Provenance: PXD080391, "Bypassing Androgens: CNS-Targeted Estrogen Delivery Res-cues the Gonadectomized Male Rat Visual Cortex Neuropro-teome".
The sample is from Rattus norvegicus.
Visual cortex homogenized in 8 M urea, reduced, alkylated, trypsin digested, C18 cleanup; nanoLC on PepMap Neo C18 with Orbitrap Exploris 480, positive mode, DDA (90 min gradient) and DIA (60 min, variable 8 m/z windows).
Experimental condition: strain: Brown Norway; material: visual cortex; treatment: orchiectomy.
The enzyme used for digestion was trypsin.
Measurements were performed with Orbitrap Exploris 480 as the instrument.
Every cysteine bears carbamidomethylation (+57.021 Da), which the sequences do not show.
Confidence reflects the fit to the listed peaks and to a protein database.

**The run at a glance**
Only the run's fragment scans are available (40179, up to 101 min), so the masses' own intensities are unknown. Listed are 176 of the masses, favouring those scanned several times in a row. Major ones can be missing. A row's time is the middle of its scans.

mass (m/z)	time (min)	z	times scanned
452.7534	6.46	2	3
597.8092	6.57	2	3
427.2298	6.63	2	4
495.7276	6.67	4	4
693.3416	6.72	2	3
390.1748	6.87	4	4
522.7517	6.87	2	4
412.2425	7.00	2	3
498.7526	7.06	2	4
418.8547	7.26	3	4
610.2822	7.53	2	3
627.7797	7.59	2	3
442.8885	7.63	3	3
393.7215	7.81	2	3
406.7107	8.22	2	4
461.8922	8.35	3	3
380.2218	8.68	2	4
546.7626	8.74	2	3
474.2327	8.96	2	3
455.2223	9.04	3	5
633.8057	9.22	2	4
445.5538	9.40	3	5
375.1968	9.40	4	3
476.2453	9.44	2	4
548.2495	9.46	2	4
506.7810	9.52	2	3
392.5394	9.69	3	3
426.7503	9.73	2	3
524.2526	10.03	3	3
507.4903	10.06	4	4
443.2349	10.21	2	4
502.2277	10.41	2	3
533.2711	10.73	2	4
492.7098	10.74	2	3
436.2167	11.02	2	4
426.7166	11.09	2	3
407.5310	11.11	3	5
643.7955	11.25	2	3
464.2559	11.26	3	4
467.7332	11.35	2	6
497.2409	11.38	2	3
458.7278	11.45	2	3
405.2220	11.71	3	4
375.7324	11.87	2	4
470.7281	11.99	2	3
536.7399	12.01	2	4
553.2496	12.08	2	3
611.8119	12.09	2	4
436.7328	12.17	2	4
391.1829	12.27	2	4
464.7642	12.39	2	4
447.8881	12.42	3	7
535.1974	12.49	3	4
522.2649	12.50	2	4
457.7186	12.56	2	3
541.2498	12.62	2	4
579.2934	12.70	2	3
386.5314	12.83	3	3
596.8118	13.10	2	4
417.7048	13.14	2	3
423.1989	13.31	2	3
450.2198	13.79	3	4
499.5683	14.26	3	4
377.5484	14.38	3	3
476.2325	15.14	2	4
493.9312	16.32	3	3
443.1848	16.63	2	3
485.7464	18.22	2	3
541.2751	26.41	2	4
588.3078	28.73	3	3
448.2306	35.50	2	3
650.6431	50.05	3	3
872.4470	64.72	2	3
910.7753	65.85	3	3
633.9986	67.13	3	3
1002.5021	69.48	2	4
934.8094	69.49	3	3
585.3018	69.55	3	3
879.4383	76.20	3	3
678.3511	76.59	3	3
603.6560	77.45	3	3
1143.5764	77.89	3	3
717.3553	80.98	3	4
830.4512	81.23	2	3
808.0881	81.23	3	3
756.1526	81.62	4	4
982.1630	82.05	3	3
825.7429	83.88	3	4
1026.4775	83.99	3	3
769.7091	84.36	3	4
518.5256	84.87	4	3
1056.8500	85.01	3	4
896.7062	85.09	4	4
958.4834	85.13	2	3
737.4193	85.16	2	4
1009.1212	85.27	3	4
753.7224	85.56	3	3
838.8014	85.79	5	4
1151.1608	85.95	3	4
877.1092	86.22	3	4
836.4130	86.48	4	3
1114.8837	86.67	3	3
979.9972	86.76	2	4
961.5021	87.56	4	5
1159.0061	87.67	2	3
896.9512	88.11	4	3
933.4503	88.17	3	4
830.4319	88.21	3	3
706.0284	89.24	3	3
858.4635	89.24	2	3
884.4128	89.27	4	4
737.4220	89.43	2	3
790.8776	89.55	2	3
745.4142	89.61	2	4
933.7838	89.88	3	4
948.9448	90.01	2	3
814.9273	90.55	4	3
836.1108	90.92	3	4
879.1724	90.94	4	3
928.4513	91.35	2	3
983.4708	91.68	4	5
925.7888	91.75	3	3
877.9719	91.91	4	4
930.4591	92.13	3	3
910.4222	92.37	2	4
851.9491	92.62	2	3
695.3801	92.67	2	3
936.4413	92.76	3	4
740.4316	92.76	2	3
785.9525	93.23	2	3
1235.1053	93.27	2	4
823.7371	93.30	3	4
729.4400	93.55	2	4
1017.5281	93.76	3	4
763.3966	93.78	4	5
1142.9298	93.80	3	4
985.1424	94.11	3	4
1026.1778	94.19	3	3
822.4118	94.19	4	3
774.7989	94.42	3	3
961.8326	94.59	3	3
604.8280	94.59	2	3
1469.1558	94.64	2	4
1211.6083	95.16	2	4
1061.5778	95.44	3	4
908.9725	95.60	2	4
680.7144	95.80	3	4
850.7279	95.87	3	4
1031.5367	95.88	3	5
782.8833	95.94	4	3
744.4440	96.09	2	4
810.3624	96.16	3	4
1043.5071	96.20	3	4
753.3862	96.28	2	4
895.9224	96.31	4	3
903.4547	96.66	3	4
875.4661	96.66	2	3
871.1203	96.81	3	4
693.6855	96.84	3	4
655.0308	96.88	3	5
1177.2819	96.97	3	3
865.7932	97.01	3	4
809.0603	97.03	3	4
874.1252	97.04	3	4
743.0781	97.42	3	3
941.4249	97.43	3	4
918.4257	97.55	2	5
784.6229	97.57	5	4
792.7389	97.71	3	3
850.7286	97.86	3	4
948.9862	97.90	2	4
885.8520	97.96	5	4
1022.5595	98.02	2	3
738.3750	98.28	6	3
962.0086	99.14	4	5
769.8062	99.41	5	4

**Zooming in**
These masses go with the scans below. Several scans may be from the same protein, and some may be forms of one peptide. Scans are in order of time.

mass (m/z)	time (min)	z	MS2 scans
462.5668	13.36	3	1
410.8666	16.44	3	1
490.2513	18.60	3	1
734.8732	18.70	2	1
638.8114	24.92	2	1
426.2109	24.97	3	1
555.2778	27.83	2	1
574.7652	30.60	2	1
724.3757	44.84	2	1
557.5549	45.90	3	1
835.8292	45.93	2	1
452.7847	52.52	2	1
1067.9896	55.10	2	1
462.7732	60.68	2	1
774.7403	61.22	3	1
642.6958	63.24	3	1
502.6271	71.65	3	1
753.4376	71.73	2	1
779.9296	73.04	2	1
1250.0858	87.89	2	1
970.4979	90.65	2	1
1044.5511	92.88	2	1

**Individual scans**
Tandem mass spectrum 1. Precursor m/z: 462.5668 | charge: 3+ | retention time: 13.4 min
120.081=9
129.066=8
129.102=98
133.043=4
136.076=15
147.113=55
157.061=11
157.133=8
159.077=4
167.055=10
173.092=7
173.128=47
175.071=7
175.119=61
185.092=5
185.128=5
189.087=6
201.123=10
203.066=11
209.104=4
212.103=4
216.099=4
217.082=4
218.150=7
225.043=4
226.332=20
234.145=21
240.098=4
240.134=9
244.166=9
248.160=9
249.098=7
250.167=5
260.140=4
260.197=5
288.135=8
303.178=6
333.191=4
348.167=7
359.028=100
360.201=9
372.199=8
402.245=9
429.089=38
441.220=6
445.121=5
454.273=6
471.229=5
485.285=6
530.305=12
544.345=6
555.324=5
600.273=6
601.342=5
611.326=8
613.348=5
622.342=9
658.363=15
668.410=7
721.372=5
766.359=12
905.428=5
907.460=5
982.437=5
Hits:
1. GRQEEQGAQVQR, probability 0.90
Assignments: {"175.119": "y1", "658.363": "y6", "530.305": "y4", "402.245": "y3", "303.178": "y2", "600.273": "b5", "471.229": "b4", "601.342": "y5"}

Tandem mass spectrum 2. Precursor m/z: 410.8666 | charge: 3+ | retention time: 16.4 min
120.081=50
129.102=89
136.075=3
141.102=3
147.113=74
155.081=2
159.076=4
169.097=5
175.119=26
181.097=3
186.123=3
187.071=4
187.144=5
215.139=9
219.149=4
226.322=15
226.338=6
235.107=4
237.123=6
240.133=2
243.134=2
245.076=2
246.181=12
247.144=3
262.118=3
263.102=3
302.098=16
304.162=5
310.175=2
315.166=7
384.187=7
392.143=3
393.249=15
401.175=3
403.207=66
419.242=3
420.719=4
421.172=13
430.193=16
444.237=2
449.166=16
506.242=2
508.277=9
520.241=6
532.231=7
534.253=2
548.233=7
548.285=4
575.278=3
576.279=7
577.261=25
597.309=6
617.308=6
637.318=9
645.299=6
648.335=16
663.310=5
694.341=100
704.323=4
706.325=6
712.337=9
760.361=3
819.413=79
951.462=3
Hits:
1. FNEKDGHVER, probability 0.90
Assignments: {"120.081": "F immonium", "175.119": "y1", "712.337": "y6", "597.309": "y5", "304.162": "y2", "420.719": "y7++", "262.118": "b2", "951.462": "y8-H2O"}
Looks chimeric with: KGEDFVK, 2+, precursor 411.72. Ions: y1 147.113, b2 186.123, y2 246.181, b3 315.166, y3 393.249, b4 430.193, y4 508.277, b5 577.261, y5 637.318, y6 694.341

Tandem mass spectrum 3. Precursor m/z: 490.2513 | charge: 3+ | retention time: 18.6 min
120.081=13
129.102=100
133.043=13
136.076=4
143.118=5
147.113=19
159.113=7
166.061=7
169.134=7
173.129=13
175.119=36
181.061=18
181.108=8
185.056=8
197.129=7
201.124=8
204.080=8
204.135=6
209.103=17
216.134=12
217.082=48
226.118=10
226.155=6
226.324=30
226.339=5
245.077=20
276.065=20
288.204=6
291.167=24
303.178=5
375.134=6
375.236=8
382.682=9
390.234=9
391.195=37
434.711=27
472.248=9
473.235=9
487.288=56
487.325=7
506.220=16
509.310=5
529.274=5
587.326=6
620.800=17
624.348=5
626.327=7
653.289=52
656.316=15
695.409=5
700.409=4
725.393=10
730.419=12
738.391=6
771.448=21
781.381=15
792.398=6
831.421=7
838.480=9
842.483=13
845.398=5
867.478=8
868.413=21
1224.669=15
Hits:
1. DESGNKITHPVSGK, probability 0.99
Assignments: {"129.102": "y1-H2O", "487.288": "y5", "217.082": "a2", "291.167": "y3", "245.077": "b2", "147.113": "y1", "1224.669": "y12", "725.393": "y7", "390.234": "y4", "838.480": "y8", "204.135": "y2", "624.348": "y6", "845.398": "b8"}
Looks chimeric with: HAALLGGGQR, 2+, precursor 490.28. Ions: y1 175.119, b2 209.103, y2 303.178, y6 587.326, y7 700.409, y8 771.448, y9 842.483

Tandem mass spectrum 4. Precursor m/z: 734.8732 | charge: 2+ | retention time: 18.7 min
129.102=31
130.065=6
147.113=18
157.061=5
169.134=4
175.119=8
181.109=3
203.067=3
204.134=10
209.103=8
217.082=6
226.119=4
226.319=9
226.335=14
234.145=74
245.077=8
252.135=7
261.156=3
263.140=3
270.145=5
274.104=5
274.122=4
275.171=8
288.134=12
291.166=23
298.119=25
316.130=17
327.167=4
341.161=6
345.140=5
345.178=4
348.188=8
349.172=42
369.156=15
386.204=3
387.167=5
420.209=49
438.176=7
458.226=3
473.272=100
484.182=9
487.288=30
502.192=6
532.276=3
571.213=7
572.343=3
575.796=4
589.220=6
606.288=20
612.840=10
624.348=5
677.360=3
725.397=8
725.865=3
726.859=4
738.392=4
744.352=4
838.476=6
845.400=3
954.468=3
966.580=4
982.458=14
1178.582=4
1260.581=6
The same neutral mass as scan 3, at another charge and at about the same time. The peaks in common include scan 3's b8, y1, y2, y3, y5, y6, y7 and y8.
Hits:
1. DESGNKITHPVSGK, probability 0.99
Assignments: {"129.102": "y1-H2O", "487.288": "y5", "291.166": "y3", "147.113": "y1", "982.458": "b9", "204.134": "y2", "612.840": "y12++", "725.397": "y7", "245.077": "b2", "838.476": "y8", "217.082": "a2", "624.348": "y6", "274.104": "internal-ESG", "744.352": "b7", "966.580": "y9", "1178.582": "b11", "954.468": "a9", "845.400": "b8", "725.865": "p-H2O++", "677.360": "y13++"}

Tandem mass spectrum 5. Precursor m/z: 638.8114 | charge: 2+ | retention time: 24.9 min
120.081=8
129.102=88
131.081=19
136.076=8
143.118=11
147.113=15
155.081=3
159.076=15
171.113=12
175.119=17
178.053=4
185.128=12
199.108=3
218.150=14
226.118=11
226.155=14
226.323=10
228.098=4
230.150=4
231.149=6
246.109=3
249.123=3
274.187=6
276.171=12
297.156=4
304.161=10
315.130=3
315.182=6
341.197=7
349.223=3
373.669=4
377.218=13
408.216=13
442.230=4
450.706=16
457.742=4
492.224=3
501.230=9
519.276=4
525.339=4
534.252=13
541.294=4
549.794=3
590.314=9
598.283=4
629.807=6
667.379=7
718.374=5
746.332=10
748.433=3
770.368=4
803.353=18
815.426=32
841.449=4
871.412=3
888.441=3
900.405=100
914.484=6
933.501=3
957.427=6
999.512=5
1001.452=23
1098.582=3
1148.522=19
Hits:
1. KFTPGPDTEER, probability 0.99
Assignments: {"900.405": "y8", "1001.452": "y9", "1148.522": "y10", "803.353": "y7", "175.119": "y1", "450.706": "y8++", "377.218": "b3", "534.252": "y4", "276.171": "b2", "171.113": "internal-TP-CO", "746.332": "y6", "304.161": "y2", "501.230": "y9++", "120.081": "F immonium", "629.807": "p-H2O++", "373.669": "y6++", "249.123": "internal-FT", "155.081": "internal-PG", "349.223": "a3", "492.224": "y9-H2O++", "199.108": "internal-TP"}
Looks chimeric with: SASSPKPDTKVPQATAEAK, 3+, precursor 638.34. Ions: y1 147.113, b2 159.076, y2 218.150, b3 246.109, y5 519.276, y6 590.314, y7 718.374, b8 770.368, y8 815.426, b9 871.412, b10 999.512, b11 1098.582

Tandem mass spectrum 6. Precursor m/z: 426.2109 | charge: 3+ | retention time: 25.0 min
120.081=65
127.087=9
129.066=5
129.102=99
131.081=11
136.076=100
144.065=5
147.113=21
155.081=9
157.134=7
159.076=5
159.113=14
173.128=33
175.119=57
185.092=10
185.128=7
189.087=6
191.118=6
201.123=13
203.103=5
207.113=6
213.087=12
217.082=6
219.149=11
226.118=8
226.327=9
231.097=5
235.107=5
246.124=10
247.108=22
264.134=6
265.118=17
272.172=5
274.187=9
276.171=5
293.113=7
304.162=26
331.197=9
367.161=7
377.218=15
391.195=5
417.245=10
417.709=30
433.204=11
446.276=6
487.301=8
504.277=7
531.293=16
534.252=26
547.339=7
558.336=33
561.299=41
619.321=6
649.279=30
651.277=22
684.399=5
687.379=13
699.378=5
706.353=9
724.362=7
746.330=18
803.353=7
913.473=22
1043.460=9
The same neutral mass as scan 5, at another charge and at about the same time. The peaks in common include scan 5's b2, b3, y1, y2, y4, y6 and y7.
Hits:
1. KFTPGPDTEER, probability 0.99
Assignments: {"120.081": "F immonium", "175.119": "y1", "649.279": "y5", "304.162": "y2", "534.252": "y4", "746.330": "y6", "531.293": "b5", "377.218": "b3", "433.204": "y3", "367.161": "internal-PGPD", "803.353": "y7", "276.171": "b2"}

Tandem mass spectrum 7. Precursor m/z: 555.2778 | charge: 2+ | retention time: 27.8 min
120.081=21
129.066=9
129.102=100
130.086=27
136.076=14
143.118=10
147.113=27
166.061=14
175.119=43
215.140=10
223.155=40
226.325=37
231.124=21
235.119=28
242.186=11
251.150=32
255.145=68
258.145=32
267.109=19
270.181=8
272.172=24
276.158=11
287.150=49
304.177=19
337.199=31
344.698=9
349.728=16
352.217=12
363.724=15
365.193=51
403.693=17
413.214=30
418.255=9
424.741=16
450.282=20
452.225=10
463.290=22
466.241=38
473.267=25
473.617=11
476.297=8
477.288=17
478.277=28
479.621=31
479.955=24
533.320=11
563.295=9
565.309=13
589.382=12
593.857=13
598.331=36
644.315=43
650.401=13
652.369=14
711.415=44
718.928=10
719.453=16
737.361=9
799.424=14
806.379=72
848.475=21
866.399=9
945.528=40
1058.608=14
Hits:
1. FRPQDYQR, probability 0.90
Assignments: {"806.379": "y6", "287.150": "b2-NH3", "175.119": "y1", "644.315": "b5", "466.241": "y3", "120.081": "F immonium", "304.177": "b2", "403.693": "y6++", "136.076": "Y immonium"}
Looks chimeric with: AGVHIKLPHLGKHEK, 3+, precursor 555.33. Ions: b2 129.066, y1 147.113, y2 276.158, b4 365.193, y3 413.214, b5 478.277, y5 598.331, y6 711.415, b7 719.453, y7 848.475, y8 945.528, y9 1058.608

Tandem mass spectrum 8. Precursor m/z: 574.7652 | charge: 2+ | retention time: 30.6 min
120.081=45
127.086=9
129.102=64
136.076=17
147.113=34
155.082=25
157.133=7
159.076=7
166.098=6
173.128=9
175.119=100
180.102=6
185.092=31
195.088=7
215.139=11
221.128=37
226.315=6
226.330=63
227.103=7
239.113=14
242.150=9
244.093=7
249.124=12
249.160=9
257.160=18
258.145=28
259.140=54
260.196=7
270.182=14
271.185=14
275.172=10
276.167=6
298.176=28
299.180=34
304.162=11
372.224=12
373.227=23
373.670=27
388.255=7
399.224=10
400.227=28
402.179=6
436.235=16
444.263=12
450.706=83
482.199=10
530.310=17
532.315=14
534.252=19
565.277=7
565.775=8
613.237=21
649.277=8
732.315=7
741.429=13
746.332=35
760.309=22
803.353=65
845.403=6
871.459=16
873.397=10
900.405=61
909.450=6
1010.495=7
Against scan 5, this peptide measures about 128.09 Da lighter. Shared peaks include that scan's y1, y2, y4, y6, y6++, y7, y8 and y8++. Shifted by that mass: that scan's b3 to 249.124 (b2 here).
Hits:
1. FTPGPDTEER, probability 0.99
Assignments: {"175.119": "y1", "450.706": "y8++", "803.353": "y7", "900.405": "y8", "120.081": "F immonium", "221.128": "a2", "746.332": "y6", "373.670": "y6++", "534.252": "y4", "249.124": "b2", "304.162": "y2", "649.277": "y5", "402.179": "y7++"}
Looks chimeric with: HTDQMFLQK, 2+, precursor 574.28. Ions: y1 147.113, b2 239.113, y2 275.172, y3 388.255, b4 482.199, b5 613.237, b6 760.309, b7 873.397, y7 909.450, y8 1010.495

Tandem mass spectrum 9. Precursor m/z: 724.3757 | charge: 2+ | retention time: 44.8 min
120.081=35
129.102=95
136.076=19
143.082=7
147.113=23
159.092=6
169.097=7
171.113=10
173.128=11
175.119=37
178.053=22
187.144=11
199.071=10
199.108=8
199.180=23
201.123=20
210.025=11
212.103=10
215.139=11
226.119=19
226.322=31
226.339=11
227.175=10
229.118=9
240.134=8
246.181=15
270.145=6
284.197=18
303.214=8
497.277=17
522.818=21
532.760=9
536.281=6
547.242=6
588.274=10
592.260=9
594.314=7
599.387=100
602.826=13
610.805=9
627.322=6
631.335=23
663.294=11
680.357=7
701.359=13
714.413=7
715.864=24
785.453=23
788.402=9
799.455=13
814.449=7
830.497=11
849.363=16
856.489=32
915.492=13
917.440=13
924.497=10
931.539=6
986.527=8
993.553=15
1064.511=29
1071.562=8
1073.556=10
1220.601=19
Hits:
1. WGPNHAADPIITR, probability 0.99
Assignments: {"599.387": "y5", "175.119": "y1", "856.489": "y8", "715.864": "p-NH3++", "785.453": "y7", "631.335": "y12++", "497.277": "y9++", "849.363": "b8", "993.553": "y9", "602.826": "y11++", "663.294": "b6", "592.260": "b5", "714.413": "y6", "594.314": "y11-NH3++", "159.092": "W immonium"}

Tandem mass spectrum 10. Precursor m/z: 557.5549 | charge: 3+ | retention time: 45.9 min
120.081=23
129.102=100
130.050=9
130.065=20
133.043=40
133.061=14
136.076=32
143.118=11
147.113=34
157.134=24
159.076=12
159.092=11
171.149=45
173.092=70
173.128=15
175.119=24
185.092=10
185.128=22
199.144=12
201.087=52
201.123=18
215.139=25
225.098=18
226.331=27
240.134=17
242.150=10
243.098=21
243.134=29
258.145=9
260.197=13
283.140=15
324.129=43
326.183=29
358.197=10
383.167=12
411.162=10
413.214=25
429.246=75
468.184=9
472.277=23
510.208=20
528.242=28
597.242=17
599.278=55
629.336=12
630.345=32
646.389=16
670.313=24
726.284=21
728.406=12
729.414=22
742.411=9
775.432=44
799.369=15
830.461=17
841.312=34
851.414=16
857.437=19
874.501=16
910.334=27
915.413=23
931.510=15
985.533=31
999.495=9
Hits:
1. DAHWSEDCAADSHGL, probability 0.99
Assignments: {"599.278": "y6", "324.129": "b3", "133.043": "C(cam) immonium", "841.312": "b7", "326.183": "y3", "528.242": "y5", "413.214": "y4", "670.313": "y7", "726.284": "b6", "510.208": "b4", "597.242": "b5", "159.076": "a2", "159.092": "W immonium", "411.162": "internal-ADSH"}
Looks chimeric with: LATTVSAPDLK, 2+, precursor 558.32. Ions: y1 147.113, b2 185.128, y2 260.197, y4 472.277, y6 630.345, y7 729.414, y8 830.461, y9 931.510

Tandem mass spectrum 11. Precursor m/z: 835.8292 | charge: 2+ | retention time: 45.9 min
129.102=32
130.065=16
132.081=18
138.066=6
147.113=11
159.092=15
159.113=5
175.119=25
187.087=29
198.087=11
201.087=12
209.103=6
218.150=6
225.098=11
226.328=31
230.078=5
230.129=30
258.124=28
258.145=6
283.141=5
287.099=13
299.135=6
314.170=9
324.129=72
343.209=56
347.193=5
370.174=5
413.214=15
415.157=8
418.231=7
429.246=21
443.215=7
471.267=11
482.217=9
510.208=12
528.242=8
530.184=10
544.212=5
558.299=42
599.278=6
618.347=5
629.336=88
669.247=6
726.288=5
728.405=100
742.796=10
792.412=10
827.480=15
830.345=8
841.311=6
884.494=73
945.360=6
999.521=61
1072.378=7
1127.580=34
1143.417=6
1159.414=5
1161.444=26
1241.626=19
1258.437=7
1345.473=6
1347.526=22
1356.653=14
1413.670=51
Same neutral mass as scan 10, at another charge and at about the same time. Recurring here: scan 10's b3, b4, b6, b7, y4, y5 and y6.
Hits:
1. DAHWSEDCAADSHGL, probability 0.99
Assignments: {"324.129": "b3", "1161.444": "y11", "1347.526": "y12", "159.092": "W immonium", "413.214": "y4", "510.208": "b4", "742.796": "y13++", "482.217": "a4", "830.345": "y8", "528.242": "y5", "1072.378": "b9", "1258.437": "b11", "1143.417": "b10", "1345.473": "b12", "599.278": "y6", "841.311": "b7", "726.288": "b6"}

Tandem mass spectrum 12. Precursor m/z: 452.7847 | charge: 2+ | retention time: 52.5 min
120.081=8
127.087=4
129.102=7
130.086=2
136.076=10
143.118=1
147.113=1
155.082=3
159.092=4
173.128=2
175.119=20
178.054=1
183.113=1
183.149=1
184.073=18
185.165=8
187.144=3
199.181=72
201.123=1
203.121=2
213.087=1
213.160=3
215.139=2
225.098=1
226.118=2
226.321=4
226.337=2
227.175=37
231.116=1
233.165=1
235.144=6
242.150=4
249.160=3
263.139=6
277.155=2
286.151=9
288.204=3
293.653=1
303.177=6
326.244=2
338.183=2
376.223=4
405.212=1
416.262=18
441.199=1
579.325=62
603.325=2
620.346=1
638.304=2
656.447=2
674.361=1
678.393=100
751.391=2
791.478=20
Hits:
1. LLVYLQR, probability 0.99
Assignments: {"678.393": "y5", "199.181": "a2", "579.325": "y4", "227.175": "b2", "791.478": "y6", "175.119": "y1", "416.262": "y3", "136.076": "Y immonium", "286.151": "y2-NH3", "185.165": "internal-LV-CO", "303.177": "y2", "235.144": "internal-VY-CO", "263.139": "internal-VY", "376.223": "internal-LVY", "242.150": "internal-LQ", "213.160": "internal-LV", "249.160": "internal-YL-CO", "326.244": "b3", "277.155": "internal-YL", "405.212": "internal-YLQ"}

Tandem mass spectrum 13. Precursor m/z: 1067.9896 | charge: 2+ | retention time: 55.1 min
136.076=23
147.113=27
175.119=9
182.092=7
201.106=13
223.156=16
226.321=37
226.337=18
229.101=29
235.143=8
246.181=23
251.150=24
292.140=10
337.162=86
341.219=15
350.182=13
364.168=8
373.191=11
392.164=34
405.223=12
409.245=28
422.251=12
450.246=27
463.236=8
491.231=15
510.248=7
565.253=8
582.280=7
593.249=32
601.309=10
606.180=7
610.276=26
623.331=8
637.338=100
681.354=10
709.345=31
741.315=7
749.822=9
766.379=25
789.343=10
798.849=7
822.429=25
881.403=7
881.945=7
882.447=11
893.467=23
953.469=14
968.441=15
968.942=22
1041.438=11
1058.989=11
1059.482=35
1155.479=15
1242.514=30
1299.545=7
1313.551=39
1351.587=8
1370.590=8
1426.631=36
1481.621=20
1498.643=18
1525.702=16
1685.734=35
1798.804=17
Hits:
1. QAHLCVLASNCDEPMYVK, probability 0.99
Assignments: {"637.338": "y5", "337.162": "b3", "1313.551": "y11", "1426.631": "y12", "1685.734": "y14", "1059.482": "p-NH3++", "392.164": "internal-PMY", "593.249": "b5-NH3", "709.345": "b6", "1242.514": "y10", "229.101": "internal-PM", "409.245": "y3", "147.113": "y1", "450.246": "b4", "610.276": "b5", "822.429": "b7", "766.379": "y6", "251.150": "internal-HL", "893.467": "b8", "136.076": "Y immonium", "246.181": "y2", "968.942": "y16++ isotope", "1481.621": "b13-NH3", "1498.643": "b13", "1798.804": "y15", "223.156": "internal-HL-CO", "1525.702": "y13", "1155.479": "y9", "968.441": "y16++", "491.231": "internal-PMYV", "201.106": "internal-PM-CO", "422.251": "a4", "1041.438": "y8", "1058.989": "p-H2O++", "373.191": "internal-LCV", "789.343": "b14-H2O++", "681.354": "a6", "749.822": "b13++", "1351.587": "b12-H2O", "582.280": "a5", "182.092": "b2-H2O", "741.315": "b13-NH3++", "510.248": "internal-HLCV", "881.403": "y7"}

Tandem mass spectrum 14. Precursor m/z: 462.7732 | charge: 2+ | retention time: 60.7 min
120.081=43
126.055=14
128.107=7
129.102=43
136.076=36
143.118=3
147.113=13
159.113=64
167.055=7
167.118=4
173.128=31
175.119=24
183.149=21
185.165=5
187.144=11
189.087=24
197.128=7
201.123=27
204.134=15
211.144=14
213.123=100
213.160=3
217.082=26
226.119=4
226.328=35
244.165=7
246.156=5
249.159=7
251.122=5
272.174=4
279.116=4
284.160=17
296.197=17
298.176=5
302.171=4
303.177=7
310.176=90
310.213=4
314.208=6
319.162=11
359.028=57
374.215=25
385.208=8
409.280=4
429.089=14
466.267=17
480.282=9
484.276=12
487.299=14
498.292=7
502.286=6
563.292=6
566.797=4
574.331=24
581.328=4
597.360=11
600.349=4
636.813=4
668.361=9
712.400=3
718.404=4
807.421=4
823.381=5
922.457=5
Hits:
1. VTISTLPPP, probability 0.99
Assignments: {"213.123": "y2", "310.176": "y3", "173.128": "a2", "201.123": "b2", "296.197": "b3-H2O", "284.160": "internal-TIS-H2O", "484.276": "b5-H2O", "597.360": "b6-H2O", "502.286": "b5", "314.208": "b3", "302.171": "internal-TIS"}

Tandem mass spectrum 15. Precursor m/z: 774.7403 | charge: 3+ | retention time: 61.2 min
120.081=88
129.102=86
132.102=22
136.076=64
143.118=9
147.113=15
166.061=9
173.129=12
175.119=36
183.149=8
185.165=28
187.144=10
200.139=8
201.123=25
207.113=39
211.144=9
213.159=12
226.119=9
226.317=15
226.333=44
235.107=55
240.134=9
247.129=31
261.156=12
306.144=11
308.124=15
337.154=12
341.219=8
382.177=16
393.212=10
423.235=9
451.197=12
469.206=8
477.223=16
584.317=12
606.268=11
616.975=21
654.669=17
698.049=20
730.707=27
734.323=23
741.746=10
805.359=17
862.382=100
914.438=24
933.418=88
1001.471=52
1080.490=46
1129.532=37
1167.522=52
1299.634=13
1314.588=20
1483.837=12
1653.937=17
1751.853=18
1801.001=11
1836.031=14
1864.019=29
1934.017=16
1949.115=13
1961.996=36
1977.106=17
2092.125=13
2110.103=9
Hits: none found
Several fragments fit a peptide of similar m/z: YAFSFAGAQEACAR, 2+, precursor 774.85. Ions: y1 175.119, b2 235.107, b3 382.177, b4 469.206, y4 477.223, y5 606.268, y6 734.323, y7 805.359, y8 862.382, y9 933.418, y10 1080.490, y11 1167.522, y12 1314.588

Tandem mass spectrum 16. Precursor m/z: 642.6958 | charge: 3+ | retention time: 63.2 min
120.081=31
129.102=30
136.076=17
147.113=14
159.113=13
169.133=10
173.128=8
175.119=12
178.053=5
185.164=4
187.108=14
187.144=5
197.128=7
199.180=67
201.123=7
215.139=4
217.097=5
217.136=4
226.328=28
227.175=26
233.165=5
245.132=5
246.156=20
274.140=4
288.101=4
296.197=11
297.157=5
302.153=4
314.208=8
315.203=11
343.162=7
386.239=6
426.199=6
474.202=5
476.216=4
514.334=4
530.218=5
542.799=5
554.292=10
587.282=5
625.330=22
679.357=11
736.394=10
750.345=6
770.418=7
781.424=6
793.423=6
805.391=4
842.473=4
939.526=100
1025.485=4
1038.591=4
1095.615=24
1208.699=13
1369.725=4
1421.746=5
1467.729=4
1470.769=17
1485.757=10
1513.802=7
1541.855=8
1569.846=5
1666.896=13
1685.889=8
Hits:
1. IISVSSMLGVPAQEKAPAK, probability 0.99
Assignments: {"939.526": "y9", "199.180": "a2", "129.102": "y1-H2O", "227.175": "b2", "1095.615": "y11", "625.330": "internal-PAQEKA", "147.113": "y1", "187.108": "internal-SV", "159.113": "internal-SV-CO", "1208.699": "y12", "296.197": "b3-H2O", "315.203": "y3", "169.133": "internal-VP-CO", "554.292": "internal-PAQEK", "314.208": "b3", "201.123": "y2-NH3", "197.128": "internal-VP", "1513.802": "y15", "386.239": "y4", "426.199": "internal-PAQE", "297.157": "internal-PAQ", "245.132": "internal-ML", "274.140": "internal-SVS", "842.473": "y8", "514.334": "y5", "302.153": "internal-MLG", "1038.591": "y10", "217.136": "internal-ML-CO"}

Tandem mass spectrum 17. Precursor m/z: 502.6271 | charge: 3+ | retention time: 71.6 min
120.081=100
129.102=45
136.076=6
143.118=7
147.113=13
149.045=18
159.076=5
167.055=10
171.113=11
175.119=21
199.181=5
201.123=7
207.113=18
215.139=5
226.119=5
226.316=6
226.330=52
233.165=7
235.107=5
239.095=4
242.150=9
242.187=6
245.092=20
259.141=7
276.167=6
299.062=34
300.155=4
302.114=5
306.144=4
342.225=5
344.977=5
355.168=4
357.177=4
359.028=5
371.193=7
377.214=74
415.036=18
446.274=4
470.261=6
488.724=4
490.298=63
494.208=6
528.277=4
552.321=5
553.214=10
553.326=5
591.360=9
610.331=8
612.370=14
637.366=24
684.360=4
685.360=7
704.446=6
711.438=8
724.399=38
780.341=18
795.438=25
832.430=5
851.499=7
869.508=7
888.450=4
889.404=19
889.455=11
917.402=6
Hits:
1. LKLQEVASFITTR, probability 0.99
Assignments: {"120.081": "F immonium", "377.214": "y3", "490.298": "y4", "724.399": "y6", "795.438": "y7", "637.366": "y5", "175.119": "y1", "207.113": "internal-SF-CO", "612.370": "b5", "171.113": "internal-VA", "242.150": "internal-LQ", "711.438": "b6", "233.165": "b4-H2O++", "851.499": "b8-H2O", "371.193": "internal-LQE", "143.118": "internal-VA-CO", "259.141": "y2-NH3", "869.508": "b8", "276.167": "y2", "242.187": "b2", "470.261": "internal-LQEV", "235.107": "internal-SF", "215.139": "internal-IT", "159.076": "internal-AS", "357.177": "internal-QEV", "300.155": "internal-EVA", "306.144": "internal-ASF"}

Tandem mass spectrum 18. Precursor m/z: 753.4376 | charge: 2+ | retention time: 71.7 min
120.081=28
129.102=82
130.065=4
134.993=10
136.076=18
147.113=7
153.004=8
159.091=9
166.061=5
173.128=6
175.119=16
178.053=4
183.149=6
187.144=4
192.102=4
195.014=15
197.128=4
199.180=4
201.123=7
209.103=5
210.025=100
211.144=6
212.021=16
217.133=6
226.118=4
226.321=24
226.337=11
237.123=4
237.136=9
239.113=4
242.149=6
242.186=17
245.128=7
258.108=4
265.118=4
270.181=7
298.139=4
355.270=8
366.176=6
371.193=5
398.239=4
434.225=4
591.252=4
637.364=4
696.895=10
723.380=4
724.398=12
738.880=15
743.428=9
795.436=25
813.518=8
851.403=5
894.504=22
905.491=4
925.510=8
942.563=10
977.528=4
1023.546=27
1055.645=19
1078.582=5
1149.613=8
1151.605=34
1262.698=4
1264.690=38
The same neutral mass as scan 17, at another charge and at about the same time. Shared peaks include scan 17's b2, y1, y5, y6 and y7.
Hits:
1. LKLQEVASFITTR, probability 0.99
Assignments: {"1264.690": "y11", "1151.605": "y10", "120.081": "F immonium", "1023.546": "y9", "795.436": "y7", "894.504": "y8", "242.186": "b2", "175.119": "y1", "724.398": "y6", "696.895": "y12++", "355.270": "b3", "371.193": "internal-LQE", "637.364": "y5"}
Looks chimeric with: VHELEQQNKVLEAELLVLR, 3+, precursor 754.09. Ions: b2 237.136, b3 366.176, y7 813.518, y8 942.563, y9 1055.645

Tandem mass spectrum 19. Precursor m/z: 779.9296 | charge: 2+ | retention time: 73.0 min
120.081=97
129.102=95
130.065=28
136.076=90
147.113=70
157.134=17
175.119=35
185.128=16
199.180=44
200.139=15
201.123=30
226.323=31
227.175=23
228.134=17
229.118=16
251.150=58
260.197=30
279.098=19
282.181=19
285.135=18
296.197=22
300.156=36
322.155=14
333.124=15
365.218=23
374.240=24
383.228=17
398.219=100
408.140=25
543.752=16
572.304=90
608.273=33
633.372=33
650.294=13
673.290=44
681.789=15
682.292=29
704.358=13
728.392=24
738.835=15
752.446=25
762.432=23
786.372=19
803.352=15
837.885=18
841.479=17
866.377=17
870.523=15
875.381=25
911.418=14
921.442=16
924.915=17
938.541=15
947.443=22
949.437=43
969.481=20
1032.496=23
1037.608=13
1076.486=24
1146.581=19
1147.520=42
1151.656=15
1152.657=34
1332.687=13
Against scan 16, the neutral mass is about 367.22 Da lighter. The peaks in common include scan 16's b2 and y1. Shifted by that mass: scan 16's y9 to 572.304 (y5 here), y11 to 728.392 (y7 here), y12 to 841.479 (y8 here), y15 to 1146.581 (y11 here).
Hits:
1. IISVSSMLGVPAQEK, probability 0.90
Assignments: {"129.102": "y1-H2O", "572.304": "y5", "147.113": "y1", "199.180": "a2", "728.392": "y7", "227.175": "b2", "296.197": "b3-H2O", "1146.581": "y11", "841.479": "y8", "1332.687": "y13"}
Looks chimeric with: TREGNDLYHEM(ox)IESGVINLK, 3+, precursor 778.72. Ions: y2 260.197, y3 374.240, b6 673.290, b7 786.372, b8 949.437

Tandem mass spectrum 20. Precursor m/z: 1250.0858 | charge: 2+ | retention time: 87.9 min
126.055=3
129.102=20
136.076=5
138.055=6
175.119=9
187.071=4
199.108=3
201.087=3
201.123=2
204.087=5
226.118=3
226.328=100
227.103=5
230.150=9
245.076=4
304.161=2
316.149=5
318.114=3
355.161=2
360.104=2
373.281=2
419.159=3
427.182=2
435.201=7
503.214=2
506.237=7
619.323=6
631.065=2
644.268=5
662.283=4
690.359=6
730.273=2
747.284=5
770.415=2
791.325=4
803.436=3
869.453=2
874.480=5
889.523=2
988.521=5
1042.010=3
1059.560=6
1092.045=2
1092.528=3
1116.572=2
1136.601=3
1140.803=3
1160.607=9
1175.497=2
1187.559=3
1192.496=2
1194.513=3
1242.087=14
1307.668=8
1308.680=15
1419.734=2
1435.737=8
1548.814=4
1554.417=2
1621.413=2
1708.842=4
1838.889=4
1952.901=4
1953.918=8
Hits:
1. EGMTKDECLQFTANALALAMER, probability 0.99
Assignments: {"1160.607": "y11", "175.119": "y1", "1435.737": "y13", "1307.668": "y12", "1953.918": "y17 isotope", "506.237": "y4", "435.201": "y3", "690.359": "y6", "1059.560": "y10", "619.323": "y5", "988.521": "y9", "644.268": "b6-H2O", "874.480": "y8", "187.071": "b2", "662.283": "b6", "1708.842": "y15", "1952.901": "y17", "791.325": "b7", "1548.814": "y14", "803.436": "y7", "419.159": "b4", "318.114": "b3", "304.161": "y2", "1192.496": "b10"}

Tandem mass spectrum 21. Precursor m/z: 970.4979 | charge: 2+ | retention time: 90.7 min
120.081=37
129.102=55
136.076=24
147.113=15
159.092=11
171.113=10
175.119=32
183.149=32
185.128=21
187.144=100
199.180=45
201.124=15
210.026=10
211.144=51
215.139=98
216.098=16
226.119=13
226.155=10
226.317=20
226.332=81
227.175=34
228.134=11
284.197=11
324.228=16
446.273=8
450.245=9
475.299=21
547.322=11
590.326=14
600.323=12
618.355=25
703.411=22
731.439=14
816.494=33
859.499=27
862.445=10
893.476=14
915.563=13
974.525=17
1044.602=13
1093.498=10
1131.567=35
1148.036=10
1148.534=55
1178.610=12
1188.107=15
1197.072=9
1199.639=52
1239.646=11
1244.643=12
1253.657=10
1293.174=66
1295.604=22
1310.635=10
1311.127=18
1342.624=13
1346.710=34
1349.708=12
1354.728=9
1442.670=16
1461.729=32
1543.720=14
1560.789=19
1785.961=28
Hits:
1. IAVLTFFPENGVSDFQR, probability 0.90
Assignments: {"1148.534": "y10", "120.081": "F immonium", "175.119": "y1", "1295.604": "y11", "185.128": "b2", "1442.670": "y12", "1543.720": "y13", "284.197": "b3", "450.245": "y3"}

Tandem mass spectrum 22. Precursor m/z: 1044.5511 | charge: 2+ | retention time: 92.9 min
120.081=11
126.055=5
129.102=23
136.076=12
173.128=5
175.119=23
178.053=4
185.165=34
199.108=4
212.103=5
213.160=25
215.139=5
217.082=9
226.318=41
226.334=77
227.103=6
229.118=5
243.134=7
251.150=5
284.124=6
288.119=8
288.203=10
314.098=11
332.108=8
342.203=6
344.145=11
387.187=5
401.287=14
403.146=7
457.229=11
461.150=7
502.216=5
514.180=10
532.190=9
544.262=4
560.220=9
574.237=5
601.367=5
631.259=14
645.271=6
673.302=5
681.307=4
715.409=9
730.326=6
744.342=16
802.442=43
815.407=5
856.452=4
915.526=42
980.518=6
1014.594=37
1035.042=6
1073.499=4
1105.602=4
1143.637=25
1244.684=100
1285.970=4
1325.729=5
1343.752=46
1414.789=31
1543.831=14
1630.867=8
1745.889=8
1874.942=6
Hits:
1. IVEDSEAVTEVLSNAELLR selected as M+1, probability 0.90
Assignments: {"1244.684": "y11", "1343.752": "y12", "802.442": "y7", "915.526": "y8", "1014.594": "y9", "185.165": "a2", "1414.789": "y13", "1143.637": "y10", "213.160": "b2", "175.119": "y1", "744.342": "b7", "401.287": "y3", "1543.831": "y14", "344.145": "internal-VED", "457.229": "b4", "314.098": "internal-EDS-H2O", "288.203": "y2", "715.409": "y6", "217.082": "internal-SE", "1745.889": "y16", "288.119": "internal-SEA", "1630.867": "y15", "332.108": "internal-EDS", "461.150": "internal-EDSE", "243.134": "internal-EL", "403.146": "internal-DSEA", "342.203": "b3", "1035.042": "p-H2O++", "1874.942": "y17", "673.302": "b6", "601.367": "y5", "229.118": "internal-VE", "387.187": "internal-SEAV", "215.139": "internal-EL-CO", "1073.499": "b10", "544.262": "b5"}

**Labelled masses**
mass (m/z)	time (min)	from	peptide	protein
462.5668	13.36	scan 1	GRQEEQGAQVQR	Calcoco1
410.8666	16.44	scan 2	FNEKDGHVER	Nudt9
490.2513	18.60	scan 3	DESGNKITHPVSGK	Nudt9
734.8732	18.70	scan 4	DESGNKITHPVSGK	Nudt9
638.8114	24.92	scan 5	KFTPGPDTEER	Thtpa
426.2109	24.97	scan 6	KFTPGPDTEER	Thtpa
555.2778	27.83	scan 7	FRPQDYQR	Thtpa
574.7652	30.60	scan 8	FTPGPDTEER	Thtpa
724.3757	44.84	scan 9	WGPNHAADPIITR	Nudt9
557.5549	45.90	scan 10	DAHWSEDCAADSHGL	Nudt9
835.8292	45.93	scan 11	DAHWSEDCAADSHGL	Nudt9
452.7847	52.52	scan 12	LLVYLQR	Thtpa
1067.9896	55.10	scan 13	QAHLCVLASNCDEPMYVK	Rps12l4
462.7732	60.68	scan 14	VTISTLPPP	Psmb6
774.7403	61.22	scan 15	not assigned	-
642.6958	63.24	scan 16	IISVSSMLGVPAQEKAPAK	Thtpa
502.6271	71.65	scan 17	LKLQEVASFITTR	Thtpa
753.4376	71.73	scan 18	LKLQEVASFITTR	Thtpa
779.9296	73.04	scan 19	IISVSSMLGVPAQEK	Thtpa
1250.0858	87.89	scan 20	EGMTKDECLQFTANALALAMER	Psmb6
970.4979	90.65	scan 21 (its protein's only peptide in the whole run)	IAVLTFFPENGVSDFQR	Thnsl1 (rests on one peptide)
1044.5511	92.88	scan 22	IVEDSEAVTEVLSNAELLR selected as M+1	Psmd5

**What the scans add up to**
- Scans 2, 3, 4, 9, 10 and 11: 4 peptides of ADP-ribose pyrophosphatase, mitochondrial (Nudt9, Q5XIG0). These scans cover residues 124-133, 165-177, 181-194 and 336-350 of its 350 residues.
- Scans 5, 6, 7, 8, 12, 16, 17, 18 and 19: 7 peptides of Thiamine-triphosphatase (Thtpa, Q8CGV7). These scans cover residues 11-21, 113-125 and 175-208 of its 224 residues.
- Scans 14 and 20: 2 peptides of Proteasome subunit beta type-6 (Psmb6, P28073). These scans cover residues 178-199 and 230-238 of its 238 residues.